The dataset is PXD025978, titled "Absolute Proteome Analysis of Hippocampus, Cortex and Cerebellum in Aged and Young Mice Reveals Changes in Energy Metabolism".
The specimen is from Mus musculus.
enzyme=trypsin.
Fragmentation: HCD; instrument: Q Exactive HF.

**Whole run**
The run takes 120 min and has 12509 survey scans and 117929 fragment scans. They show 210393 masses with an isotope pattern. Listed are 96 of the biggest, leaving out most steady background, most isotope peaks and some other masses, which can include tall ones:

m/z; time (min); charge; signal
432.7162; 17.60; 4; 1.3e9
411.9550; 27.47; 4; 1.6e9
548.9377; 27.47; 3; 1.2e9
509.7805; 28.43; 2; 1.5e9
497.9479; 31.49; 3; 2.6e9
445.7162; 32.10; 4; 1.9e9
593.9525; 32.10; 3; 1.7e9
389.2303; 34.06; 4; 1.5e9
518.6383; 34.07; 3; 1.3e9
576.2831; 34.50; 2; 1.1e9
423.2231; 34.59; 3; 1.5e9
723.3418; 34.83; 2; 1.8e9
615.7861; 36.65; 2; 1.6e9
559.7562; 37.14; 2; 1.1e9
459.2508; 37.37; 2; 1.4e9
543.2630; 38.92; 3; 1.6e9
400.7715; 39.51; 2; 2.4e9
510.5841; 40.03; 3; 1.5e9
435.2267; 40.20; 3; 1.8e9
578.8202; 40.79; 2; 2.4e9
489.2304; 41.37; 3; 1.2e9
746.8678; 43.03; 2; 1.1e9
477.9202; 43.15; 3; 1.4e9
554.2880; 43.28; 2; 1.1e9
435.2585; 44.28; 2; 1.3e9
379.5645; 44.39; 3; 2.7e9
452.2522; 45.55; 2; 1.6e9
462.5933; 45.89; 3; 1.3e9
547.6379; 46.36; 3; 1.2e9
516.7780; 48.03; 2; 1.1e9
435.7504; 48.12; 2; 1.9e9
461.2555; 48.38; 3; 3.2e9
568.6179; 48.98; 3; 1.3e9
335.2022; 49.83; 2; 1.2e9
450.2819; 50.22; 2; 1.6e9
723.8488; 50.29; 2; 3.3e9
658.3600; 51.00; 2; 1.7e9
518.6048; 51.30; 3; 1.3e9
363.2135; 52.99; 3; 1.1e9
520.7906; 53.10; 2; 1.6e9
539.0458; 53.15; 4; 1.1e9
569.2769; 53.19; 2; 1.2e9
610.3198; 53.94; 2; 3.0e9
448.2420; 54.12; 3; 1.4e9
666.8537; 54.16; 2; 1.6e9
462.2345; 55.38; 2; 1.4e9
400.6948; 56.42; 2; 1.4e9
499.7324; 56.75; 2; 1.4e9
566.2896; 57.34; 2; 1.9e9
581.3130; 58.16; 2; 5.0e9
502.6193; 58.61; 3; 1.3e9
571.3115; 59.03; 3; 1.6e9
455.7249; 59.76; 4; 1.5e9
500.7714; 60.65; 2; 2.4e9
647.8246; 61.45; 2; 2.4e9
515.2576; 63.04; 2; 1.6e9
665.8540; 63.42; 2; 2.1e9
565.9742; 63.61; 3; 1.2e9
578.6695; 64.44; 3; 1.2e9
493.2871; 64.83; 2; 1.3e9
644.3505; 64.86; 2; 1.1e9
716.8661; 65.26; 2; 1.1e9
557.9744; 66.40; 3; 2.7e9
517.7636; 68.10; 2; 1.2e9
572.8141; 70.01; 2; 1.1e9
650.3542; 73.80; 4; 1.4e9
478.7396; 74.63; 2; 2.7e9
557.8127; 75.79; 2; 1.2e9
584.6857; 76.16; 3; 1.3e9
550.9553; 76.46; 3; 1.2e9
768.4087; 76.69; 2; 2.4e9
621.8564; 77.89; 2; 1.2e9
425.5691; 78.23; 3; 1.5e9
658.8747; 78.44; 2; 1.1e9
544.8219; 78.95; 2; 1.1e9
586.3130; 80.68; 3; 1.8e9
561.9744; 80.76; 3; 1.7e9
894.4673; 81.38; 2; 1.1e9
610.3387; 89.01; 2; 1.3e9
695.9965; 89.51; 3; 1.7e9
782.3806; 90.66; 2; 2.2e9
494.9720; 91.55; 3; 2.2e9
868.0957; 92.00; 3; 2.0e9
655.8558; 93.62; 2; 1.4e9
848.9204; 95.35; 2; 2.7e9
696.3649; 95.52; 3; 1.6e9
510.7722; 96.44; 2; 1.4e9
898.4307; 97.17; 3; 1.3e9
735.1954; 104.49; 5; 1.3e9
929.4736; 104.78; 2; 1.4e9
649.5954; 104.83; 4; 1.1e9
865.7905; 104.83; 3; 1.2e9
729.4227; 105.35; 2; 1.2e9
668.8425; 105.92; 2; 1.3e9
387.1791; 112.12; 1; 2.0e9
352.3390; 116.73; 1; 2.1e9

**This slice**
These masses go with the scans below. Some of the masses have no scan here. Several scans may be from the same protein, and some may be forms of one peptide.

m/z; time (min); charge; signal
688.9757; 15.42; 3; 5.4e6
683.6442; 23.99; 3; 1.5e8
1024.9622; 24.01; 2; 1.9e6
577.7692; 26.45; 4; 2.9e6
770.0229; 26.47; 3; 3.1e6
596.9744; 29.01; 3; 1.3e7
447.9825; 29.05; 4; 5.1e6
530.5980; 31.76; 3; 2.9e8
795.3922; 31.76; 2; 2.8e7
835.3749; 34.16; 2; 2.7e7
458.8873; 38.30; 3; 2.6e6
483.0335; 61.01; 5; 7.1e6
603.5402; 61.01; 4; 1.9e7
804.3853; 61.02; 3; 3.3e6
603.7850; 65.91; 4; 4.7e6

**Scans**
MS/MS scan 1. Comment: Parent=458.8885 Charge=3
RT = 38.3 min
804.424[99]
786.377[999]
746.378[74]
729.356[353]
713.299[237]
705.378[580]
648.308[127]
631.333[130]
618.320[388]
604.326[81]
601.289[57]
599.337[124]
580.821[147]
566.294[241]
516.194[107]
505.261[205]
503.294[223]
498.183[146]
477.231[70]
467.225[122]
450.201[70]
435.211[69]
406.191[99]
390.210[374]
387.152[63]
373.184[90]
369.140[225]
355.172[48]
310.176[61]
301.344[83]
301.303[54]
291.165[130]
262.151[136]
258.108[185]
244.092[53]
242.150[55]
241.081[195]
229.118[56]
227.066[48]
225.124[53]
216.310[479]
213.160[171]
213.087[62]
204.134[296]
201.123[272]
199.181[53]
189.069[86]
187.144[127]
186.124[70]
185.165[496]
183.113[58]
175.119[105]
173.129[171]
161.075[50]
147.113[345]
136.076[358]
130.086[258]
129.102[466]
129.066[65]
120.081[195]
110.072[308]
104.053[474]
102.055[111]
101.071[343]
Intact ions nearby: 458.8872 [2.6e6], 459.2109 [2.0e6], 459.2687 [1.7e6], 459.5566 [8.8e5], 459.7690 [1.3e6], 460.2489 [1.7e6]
Explained peaks: Imm-Q at 101.071; a1+ at 102.055; y1+ at 175.119; b2-H2O+ at 241.081; y2+ at 262.151; b3-H2O+ at 369.140; y3-NH3+ at 373.184; b3+ at 387.152; y3+ at 390.210; b4-H2O+ at 498.183; y4+ at 503.294; b4+ at 516.194; y5-NH3+ at 601.289; y5+ at 618.320; y6-NH3+ at 729.356; y6+ at 746.378
Call: EEQELQDIQSR
Probability: 0.99

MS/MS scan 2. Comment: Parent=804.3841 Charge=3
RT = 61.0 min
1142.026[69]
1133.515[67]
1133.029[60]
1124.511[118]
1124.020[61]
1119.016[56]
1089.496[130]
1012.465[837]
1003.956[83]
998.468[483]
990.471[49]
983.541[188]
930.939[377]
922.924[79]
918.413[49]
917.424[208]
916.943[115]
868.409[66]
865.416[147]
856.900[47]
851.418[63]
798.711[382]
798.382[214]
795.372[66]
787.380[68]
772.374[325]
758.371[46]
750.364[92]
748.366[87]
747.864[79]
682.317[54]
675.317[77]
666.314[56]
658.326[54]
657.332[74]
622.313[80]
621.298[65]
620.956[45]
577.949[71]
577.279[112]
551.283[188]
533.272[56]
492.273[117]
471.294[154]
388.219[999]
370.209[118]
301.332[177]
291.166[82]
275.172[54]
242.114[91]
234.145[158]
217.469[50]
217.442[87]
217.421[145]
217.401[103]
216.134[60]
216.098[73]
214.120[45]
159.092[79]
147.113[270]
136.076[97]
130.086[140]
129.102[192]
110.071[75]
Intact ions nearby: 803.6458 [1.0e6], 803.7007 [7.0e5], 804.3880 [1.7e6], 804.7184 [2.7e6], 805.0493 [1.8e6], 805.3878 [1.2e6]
Explained peaks: Imm-H at 110.071; y1-H2O+ at 129.102; y1-NH3+ at 130.086; Imm-Y at 136.076; y1+ at 147.113; Imm-W at 159.092; b2+ at 214.120; y2-H2O+ at 216.134; y2+ at 234.145; int. PGS at 242.114; y3+ at 291.166; y4-H2O+ at 370.209; y4+ at 388.219; y5-H2O+ at 533.272; y5+ at 551.283; b11++ at 622.313; b6+ at 657.332; y6+ at 682.317; y12++ at 747.864; y12++ isotope at 748.366; b13++ at 772.374; parent-H2O+++ at 798.382; parent-NH3+++ at 798.711; b14-NH3++ at 856.900; b14++ at 865.416; y7+ at 868.409; b8+ at 917.424; b15++ at 930.939; b16-NH3++ at 1003.956; b16++ at 1012.465; b18++ at 1089.496; b19-H2O++ at 1124.020; b19-NH3++ at 1124.511; b19++ at 1133.029
Call: VNSRAEMEIGRYHWMYPGSK
Probability: 0.99

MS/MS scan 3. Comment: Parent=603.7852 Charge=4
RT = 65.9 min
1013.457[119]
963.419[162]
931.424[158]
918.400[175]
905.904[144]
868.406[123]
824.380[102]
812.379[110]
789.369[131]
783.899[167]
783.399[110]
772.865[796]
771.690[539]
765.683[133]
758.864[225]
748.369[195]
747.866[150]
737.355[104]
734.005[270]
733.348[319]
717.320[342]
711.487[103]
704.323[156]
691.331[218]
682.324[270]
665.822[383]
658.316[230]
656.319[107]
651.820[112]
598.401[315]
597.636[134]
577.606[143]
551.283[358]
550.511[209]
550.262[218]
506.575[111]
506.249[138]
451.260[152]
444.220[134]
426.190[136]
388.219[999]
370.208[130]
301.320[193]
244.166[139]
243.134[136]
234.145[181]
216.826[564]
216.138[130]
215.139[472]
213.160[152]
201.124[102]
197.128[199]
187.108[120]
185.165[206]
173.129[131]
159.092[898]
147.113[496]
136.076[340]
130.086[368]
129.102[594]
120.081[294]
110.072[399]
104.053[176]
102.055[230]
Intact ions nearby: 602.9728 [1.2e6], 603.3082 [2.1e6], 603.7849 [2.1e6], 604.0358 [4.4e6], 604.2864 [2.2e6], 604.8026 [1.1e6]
Compared with scan 2, the neutral mass is about 0.98 Da heavier. The peaks in common include that scan's y1+, y2+, y4+, y5+, y6+, y7+ and y12++. Moved by the same mass, divided by the ion's charge: that scan's b6+ to 658.316, b8+ to 918.400, b13++ to 772.865, b15++ to 931.424.
Explained peaks: Imm-E at 102.055; Imm-M at 104.053; Imm-H at 110.072; y1-H2O+ at 129.102; y1-NH3+ at 130.086; Imm-Y at 136.076; y1+ at 147.113; Imm-W at 159.092; a2+ at 187.108; int. EI-CO at 215.139; y2-H2O+ at 216.138; y2+ at 234.145; int. EI at 243.134; y4-H2O+ at 370.208; y4+ at 388.219; y7-NH3++ at 426.190; int. SRAE at 444.220; y18++++ at 550.262; y18++++ isotope at 550.511; y5+ at 551.283; b14+++ at 577.606; b6+ at 658.316; y6+ at 682.324; y11++ at 691.331; y18+++ at 733.348; y12++ at 747.866; y12++ isotope at 748.369; y19+++ at 771.690; b13++ at 772.865; b7+ at 789.369; y13++ at 812.379; y7+ at 868.406; b8+ at 918.400; b15++ at 931.424; b9-H2O+ at 1013.457
Call: VN[Deamidated]SRAEMEIGRYHWMYPGSK
Probability: 0.95

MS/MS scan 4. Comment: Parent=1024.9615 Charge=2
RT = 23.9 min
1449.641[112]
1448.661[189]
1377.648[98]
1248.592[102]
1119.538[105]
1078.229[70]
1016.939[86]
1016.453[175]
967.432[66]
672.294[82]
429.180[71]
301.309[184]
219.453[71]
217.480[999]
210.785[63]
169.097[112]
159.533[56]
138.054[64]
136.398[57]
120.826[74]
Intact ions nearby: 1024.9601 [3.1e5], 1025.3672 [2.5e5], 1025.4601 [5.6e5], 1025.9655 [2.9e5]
Explained peaks: b2+ at 169.097; b4+ at 429.180; y17-H2O++ at 967.432; parent-NH3++ at 1016.453; y9+ at 1119.538; y10+ at 1248.592; y12+ at 1448.661
Call: PAMETAAEENTEQSQERK
Probability: 0.90

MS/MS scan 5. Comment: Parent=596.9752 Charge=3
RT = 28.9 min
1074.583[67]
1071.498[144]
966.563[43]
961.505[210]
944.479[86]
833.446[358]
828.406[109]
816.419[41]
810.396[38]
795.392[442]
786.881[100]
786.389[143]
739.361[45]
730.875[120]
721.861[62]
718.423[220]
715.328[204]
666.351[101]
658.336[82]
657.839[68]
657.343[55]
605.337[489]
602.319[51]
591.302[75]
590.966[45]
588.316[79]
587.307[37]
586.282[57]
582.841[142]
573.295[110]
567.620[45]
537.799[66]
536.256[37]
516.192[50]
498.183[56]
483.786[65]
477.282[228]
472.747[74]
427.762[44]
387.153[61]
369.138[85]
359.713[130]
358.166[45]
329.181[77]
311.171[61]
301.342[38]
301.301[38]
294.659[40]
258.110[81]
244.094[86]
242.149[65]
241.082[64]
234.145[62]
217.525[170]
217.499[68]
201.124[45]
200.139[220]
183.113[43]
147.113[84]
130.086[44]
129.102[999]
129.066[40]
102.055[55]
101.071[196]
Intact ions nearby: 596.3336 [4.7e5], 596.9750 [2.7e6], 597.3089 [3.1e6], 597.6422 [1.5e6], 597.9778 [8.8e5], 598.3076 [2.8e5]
Explained peaks: Imm-Q at 101.071; Imm-E at 102.055; y1-H2O+ at 129.102; y1-NH3+ at 130.086; y1+ at 147.113; b2-NH3+ at 183.113; b2+ at 200.139; y2+ at 234.145; int. LQ at 242.149; int. QD at 244.094; int. EQ at 258.110; y5-NH3++ at 294.659; b3-H2O+ at 311.171; b3+ at 329.181; b6++ at 358.166; y6++ at 359.713; int. EEQ-H2O at 369.138; int. EEQ at 387.153; y8-NH3++ at 472.747; y4+ at 477.282; int. EEQE at 516.192; b9++ at 536.256; y9++ at 537.799; y14+++ at 573.295; b5+ at 586.282; y5-NH3+ at 588.316; parent-H2O+++ at 590.966; parent-NH3+++ at 591.302; y10++ at 602.319; y5+ at 605.337; y11-H2O++ at 657.343; y11-NH3++ at 657.839; y11-NH3++ isotope at 658.336; y11++ at 666.351; b6+ at 715.328; y6+ at 718.423; y12-H2O++ at 721.861; y12++ at 730.875; y13-H2O++ at 786.389; y13-NH3++ at 786.881; y13++ at 795.392; b7-H2O+ at 810.396; y7-NH3+ at 816.419; b7+ at 828.406; y7+ at 833.446; y8-NH3+ at 944.479; y8+ at 961.505; b9+ at 1071.498; y9+ at 1074.583
Call: AKEEQELQDIQSRSK
Probability: 0.99

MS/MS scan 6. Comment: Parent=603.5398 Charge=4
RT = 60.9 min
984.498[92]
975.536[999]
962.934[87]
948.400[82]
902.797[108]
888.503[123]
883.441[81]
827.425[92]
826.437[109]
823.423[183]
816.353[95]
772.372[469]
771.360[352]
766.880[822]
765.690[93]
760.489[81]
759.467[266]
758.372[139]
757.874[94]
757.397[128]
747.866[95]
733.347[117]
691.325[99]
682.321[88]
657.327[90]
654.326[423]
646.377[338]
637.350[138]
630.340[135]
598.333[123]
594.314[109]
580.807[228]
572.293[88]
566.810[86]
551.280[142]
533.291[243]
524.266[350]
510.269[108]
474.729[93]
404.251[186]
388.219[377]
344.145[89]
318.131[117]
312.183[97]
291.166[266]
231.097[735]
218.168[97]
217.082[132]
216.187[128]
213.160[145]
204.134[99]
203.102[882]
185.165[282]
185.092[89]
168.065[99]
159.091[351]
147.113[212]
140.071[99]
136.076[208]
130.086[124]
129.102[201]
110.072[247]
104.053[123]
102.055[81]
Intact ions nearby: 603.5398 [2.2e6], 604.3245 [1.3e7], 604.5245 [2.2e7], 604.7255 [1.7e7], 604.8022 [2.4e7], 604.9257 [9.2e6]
The same neutral mass as scan 2, at another charge and at about the same time. Shared peaks include that scan's b6+, b13++, y1+, y3+, y4+, y5+, y6+ and y12++.
Explained peaks: Imm-E at 102.055; Imm-M at 104.053; Imm-H at 110.072; y1-H2O+ at 129.102; y1-NH3+ at 130.086; Imm-Y at 136.076; y1+ at 147.113; Imm-W at 159.091; y3+ at 291.166; y4+ at 388.219; y5+ at 551.280; b6+ at 657.327; y6+ at 682.321; y11++ at 691.325; y18+++ at 733.347; y12++ at 747.866; y19+++ at 771.360; b13++ at 772.372
Call: VNSRAEMEIGRYHWMYPGSK
Probability: 0.99

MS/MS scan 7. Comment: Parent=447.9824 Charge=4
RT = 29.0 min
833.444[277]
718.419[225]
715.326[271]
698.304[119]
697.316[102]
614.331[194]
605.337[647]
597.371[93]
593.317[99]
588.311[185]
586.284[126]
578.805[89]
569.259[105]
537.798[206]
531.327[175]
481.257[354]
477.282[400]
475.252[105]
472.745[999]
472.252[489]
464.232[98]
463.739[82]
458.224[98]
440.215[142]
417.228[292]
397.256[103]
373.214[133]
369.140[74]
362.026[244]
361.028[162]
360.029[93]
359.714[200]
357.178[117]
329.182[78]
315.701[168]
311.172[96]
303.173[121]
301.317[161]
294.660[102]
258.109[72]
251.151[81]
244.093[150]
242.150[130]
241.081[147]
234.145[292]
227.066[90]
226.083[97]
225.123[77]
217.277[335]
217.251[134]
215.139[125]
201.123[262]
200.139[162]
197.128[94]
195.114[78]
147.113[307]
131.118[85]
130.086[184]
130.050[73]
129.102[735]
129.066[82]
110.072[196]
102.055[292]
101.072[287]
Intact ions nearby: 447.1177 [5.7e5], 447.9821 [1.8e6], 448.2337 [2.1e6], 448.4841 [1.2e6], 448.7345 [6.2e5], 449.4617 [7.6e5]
The same neutral mass as scan 5, at another charge and at about the same time. Shared peaks include scan 5's y1+, y2+, y4+, y5+, y6+, y6++, y7+ and y9++.
Explained peaks: Imm-Q at 101.072; Imm-E at 102.055; y1-H2O+ at 129.102; y1-NH3+ at 130.086; y1+ at 147.113; b2+ at 200.139; y2+ at 234.145; int. LQ at 242.150; int. QD at 244.093; int. EQ at 258.109; y5-NH3++ at 294.660; y5++ at 303.173; b3-H2O+ at 311.172; b3+ at 329.182; int. LQD at 357.178; y6++ at 359.714; y7++ at 417.228; b4-H2O+ at 440.215; b4+ at 458.224; y8-H2O++ at 472.252; y8-NH3++ at 472.745; y4+ at 477.282; y8++ at 481.257; y9++ at 537.798; b5-NH3+ at 569.259; b5+ at 586.284; y5-NH3+ at 588.311; y10-H2O++ at 593.317; y5+ at 605.337; b6-H2O+ at 697.316; b6-NH3+ at 698.304; b6+ at 715.326; y6+ at 718.419; y7+ at 833.444
Call: AKEEQELQDIQSRSK
Probability: 0.99

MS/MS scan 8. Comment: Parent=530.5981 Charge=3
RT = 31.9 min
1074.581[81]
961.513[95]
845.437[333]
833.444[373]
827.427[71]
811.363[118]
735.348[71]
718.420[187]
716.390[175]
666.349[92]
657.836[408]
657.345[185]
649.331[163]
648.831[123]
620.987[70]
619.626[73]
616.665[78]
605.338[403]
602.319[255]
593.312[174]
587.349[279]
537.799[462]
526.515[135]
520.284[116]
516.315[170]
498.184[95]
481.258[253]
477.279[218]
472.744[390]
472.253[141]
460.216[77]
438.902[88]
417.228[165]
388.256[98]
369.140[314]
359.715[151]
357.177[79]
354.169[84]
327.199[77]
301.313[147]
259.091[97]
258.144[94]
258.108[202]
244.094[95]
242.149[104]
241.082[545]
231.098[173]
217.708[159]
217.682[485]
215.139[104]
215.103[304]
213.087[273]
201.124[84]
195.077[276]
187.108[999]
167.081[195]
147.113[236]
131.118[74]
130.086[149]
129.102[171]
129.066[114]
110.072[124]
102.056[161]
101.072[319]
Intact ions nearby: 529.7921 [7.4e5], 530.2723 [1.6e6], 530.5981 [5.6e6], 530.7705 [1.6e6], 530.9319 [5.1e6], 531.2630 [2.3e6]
Against scan 7, the neutral mass is about 199.13 Da lighter. Shared peaks include scan 7's y4+, y5+, y6+, y6++, y7+, y7++, y8++ and y9++. Shifted by that mass: scan 7's b4+ to 259.091 (b2+ here).
Explained peaks: Imm-Q at 101.072; a1+ at 102.056; y1-H2O+ at 129.102; y1-NH3+ at 130.086; y1+ at 147.113; a2+ at 231.098; b2-H2O+ at 241.082; int. LQ at 242.149; int. QD at 244.094; int. EQ at 258.108; b2+ at 259.091; int. LQD at 357.177; y6++ at 359.715; b3-H2O+ at 369.140; y7++ at 417.228; y8-H2O++ at 472.253; y8-NH3++ at 472.744; y4+ at 477.279; y8++ at 481.258; b4-H2O+ at 498.184; y9++ at 537.799; y10-H2O++ at 593.312; y10++ at 602.319; y5+ at 605.338; y11-H2O++ at 657.345; y11-NH3++ at 657.836; y11++ at 666.349; y6+ at 718.420; y7+ at 833.444; y8+ at 961.513; y9+ at 1074.581
Call: EEQELQDIQSRSK
Probability: 0.99

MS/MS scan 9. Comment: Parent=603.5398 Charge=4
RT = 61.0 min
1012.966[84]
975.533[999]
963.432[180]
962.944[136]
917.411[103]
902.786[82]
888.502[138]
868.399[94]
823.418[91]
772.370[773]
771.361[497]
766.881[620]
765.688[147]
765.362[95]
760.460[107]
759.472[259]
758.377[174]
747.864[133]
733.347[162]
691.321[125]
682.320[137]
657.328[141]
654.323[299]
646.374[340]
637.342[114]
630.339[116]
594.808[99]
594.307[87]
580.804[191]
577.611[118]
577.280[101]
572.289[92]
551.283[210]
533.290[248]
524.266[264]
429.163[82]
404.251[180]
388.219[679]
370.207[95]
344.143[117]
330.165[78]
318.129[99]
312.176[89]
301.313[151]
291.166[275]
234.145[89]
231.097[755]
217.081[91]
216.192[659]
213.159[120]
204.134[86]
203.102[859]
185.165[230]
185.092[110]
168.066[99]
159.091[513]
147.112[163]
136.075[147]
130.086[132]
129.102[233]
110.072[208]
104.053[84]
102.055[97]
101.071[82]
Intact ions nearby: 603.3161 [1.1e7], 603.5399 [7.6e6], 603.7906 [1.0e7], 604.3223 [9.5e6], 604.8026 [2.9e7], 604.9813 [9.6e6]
The same precursor as scan 6 and at about the same time. Recurring here: that scan's y3+, y4+, y5+, y6+, y11++, y12++, y18+++ and y19+++.
Explained peaks: Imm-E at 102.055; Imm-M at 104.053; Imm-H at 110.072; y1-H2O+ at 129.102; y1-NH3+ at 130.086; Imm-Y at 136.075; y1+ at 147.112; Imm-W at 159.091; y2+ at 234.145; y3+ at 291.166; y4-H2O+ at 370.207; y4+ at 388.219; y5+ at 551.283; b14+++ at 577.280; b14+++ isotope at 577.611; b6+ at 657.328; y6+ at 682.320; y11++ at 691.321; y18+++ at 733.347; y12++ at 747.864; y19+++ at 771.361; b13++ at 772.370; y7+ at 868.399; b8+ at 917.411
Call: VNSRAEMEIGRYHWMYPGSK
Probability: 0.99

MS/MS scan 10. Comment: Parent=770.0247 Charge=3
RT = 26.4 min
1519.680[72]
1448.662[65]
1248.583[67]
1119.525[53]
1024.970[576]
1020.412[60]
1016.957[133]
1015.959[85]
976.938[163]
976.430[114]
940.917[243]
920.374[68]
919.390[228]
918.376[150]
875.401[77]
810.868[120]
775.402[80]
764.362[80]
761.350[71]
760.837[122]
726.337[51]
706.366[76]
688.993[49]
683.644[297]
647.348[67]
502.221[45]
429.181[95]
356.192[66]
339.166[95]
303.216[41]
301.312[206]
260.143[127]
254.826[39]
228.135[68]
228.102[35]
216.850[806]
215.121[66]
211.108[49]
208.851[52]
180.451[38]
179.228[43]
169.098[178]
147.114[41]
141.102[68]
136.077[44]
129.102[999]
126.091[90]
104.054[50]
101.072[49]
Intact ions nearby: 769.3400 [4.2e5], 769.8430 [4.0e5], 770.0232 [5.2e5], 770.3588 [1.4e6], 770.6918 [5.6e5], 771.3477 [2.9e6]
Compared with scan 4, this peptide measures about 259.14 Da heavier. The peaks in common include that scan's y9+, y10+ and y12+.
Explained peaks: Imm-Q at 101.072; Imm-M at 104.054; y1-H2O+ at 129.102; y1+ at 147.114; b2+ at 260.143; y2+ at 303.216; int. PAME at 429.181; y5+ at 647.348; y18+++ at 683.644; parent-NH3+++ at 764.362; y6+ at 775.402; y14++ at 810.868; y15++ at 875.401; y16++ at 940.917; y17++ at 976.430; y17++ isotope at 976.938; y18-H2O++ at 1015.959; y18++ at 1024.970; y9+ at 1119.525; y10+ at 1248.583; y12+ at 1448.662; y13+ at 1519.680
Call: MKPAMETAAEENTEQSQERK
Probability: 0.99

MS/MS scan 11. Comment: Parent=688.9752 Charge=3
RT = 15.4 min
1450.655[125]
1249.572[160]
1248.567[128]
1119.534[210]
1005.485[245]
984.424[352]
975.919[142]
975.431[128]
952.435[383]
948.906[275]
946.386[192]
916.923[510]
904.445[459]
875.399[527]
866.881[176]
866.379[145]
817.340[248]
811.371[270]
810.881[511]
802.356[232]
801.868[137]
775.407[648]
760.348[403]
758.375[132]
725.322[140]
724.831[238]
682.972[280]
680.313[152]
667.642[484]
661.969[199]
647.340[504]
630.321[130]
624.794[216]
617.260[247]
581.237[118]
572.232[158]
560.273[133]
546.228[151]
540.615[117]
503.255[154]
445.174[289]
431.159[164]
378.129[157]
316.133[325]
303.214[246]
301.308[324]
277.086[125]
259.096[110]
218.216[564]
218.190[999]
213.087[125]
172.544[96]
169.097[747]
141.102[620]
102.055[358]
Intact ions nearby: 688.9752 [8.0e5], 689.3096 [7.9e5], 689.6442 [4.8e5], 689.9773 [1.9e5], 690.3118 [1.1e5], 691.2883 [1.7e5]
Against scan 4, this peptide measures about 16.00 Da heavier. The peaks in common include scan 4's b2+, y9+ and y10+. Shifted by that mass: that scan's b4+ to 445.174.
Explained peaks: Imm-E at 102.055; a2+ at 141.102; b2+ at 169.097; int. M[Oxidation]E at 277.086; y2+ at 303.214; b3+ at 316.133; b4+ at 445.174; y8++ at 503.255; b5+ at 546.228; y9++ at 560.273; b6+ at 617.260; y10++ at 624.794; y5-NH3+ at 630.321; y5+ at 647.340; parent-CH4SO+++ at 667.642; y11-H2O++ at 680.313; parent-H2O+++ at 682.972; y12++ at 724.831; y6-NH3+ at 758.375; y13++ at 760.348; y6+ at 775.407; y14-H2O++ at 801.868; y14-NH3++ at 802.356; y14++ at 810.881; b8+ at 817.340; y15-H2O++ at 866.379; y15-NH3++ at 866.881; y15++ at 875.399; y7+ at 904.445; b9+ at 946.386; y16++ at 948.906; y17-CH4SO++ at 952.435; y17-H2O++ at 975.431; y17-NH3++ at 975.919; y17++ at 984.424; y8+ at 1005.485; y9+ at 1119.534; y10+ at 1248.567; y10+ isotope at 1249.572
Call: PAM[Oxidation]ETAAEENTEQSQERK
Probability: 0.99

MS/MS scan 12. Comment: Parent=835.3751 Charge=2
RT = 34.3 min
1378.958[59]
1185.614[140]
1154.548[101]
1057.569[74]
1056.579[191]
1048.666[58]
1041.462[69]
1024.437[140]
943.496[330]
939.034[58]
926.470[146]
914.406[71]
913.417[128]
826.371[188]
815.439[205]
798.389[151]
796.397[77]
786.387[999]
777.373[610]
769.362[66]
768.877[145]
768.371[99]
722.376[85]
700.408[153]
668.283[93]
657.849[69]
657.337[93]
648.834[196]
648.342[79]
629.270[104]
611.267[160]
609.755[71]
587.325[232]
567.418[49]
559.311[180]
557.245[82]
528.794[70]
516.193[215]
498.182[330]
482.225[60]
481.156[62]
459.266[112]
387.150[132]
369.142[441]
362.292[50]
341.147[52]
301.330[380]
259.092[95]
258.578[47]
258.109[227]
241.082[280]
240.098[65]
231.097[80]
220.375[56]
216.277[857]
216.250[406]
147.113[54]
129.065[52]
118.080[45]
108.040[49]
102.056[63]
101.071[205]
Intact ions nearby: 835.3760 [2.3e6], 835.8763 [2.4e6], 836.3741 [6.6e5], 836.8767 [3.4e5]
Compared with scan 8, this peptide measures about 79.96 Da heavier. The peaks in common include that scan's b2+ and y1+. Moved by the same mass: scan 8's y4+ to 557.245, y6+ to 798.389, y7+ to 913.417, y8+ to 1041.462, y9+ to 1154.548.
Explained peaks: Imm-Q at 101.071; a1+ at 102.056; y1+ at 147.113; a2+ at 231.097; int. EQ-H2O at 240.098; b2-H2O+ at 241.082; int. EQ at 258.109; b2+ at 259.092; b3-H2O+ at 369.142; b3+ at 387.150; y4-H3PO4+ at 459.266; b4-H2O+ at 498.182; b4+ at 516.193; y9-H3PO4++ at 528.794; y4+ at 557.245; y5-H3PO4+ at 587.325; b5-H2O+ at 611.267; b5+ at 629.270; y11-H3PO4++ at 657.337; y5-NH3+ at 668.283; y6-H3PO4+ at 700.408; parent-H3PO4++ at 786.387; y6+ at 798.389; y7-H3PO4+ at 815.439; parent-H2O++ at 826.371; y7+ at 913.417; y8-H3PO4+ at 943.496; y8-NH3+ at 1024.437; y8+ at 1041.462; y9-H3PO4+ at 1056.579; y9+ at 1154.548; y10-H3PO4+ at 1185.614
Call: EEQELQDIQSRS[Phospho]K
Probability: 0.80
Not ruled out: EEQELQDIQS[Phospho]RSK [0.20]
The site of the modification is ambiguous.

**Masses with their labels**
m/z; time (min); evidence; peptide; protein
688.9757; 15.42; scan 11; PAM[Oxidation]ETAAEENTEQSQERK; Gpm6b
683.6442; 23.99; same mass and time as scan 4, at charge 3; PAMETAAEENTEQSQERK; Gpm6b
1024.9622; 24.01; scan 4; PAMETAAEENTEQSQERK; Gpm6b
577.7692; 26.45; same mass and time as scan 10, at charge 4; MKPAMETAAEENTEQSQERK; Gpm6b
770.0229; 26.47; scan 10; MKPAMETAAEENTEQSQERK; Gpm6b
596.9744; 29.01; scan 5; AKEEQELQDIQSRSK; Gpm6b
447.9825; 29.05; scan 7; AKEEQELQDIQSRSK; Gpm6b
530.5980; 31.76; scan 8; EEQELQDIQSRSK; Gpm6b
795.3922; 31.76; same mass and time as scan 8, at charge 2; EEQELQDIQSRSK; Gpm6b
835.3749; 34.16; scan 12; EEQELQDIQSRS[Phospho]K (site uncertain); Gpm6b
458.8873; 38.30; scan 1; EEQELQDIQSR; Gpm6b
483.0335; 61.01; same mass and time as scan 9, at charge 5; VNSRAEMEIGRYHWMYPGSK; Gpm6b
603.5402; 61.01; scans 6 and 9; VNSRAEMEIGRYHWMYPGSK; Gpm6b
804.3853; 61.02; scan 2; VNSRAEMEIGRYHWMYPGSK; Gpm6b
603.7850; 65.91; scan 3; VN[Deamidated]SRAEMEIGRYHWMYPGSK; Gpm6b

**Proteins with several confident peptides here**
- Scans 1, 2, 3, 4, 5, 6, 7, 8, 9, 10, 11 and 12: 6 peptides of Neuronal membrane glycoprotein M6-b (Gpm6b, P35803). These scans cover residues 1-40 and 307-321 of its 328 residues.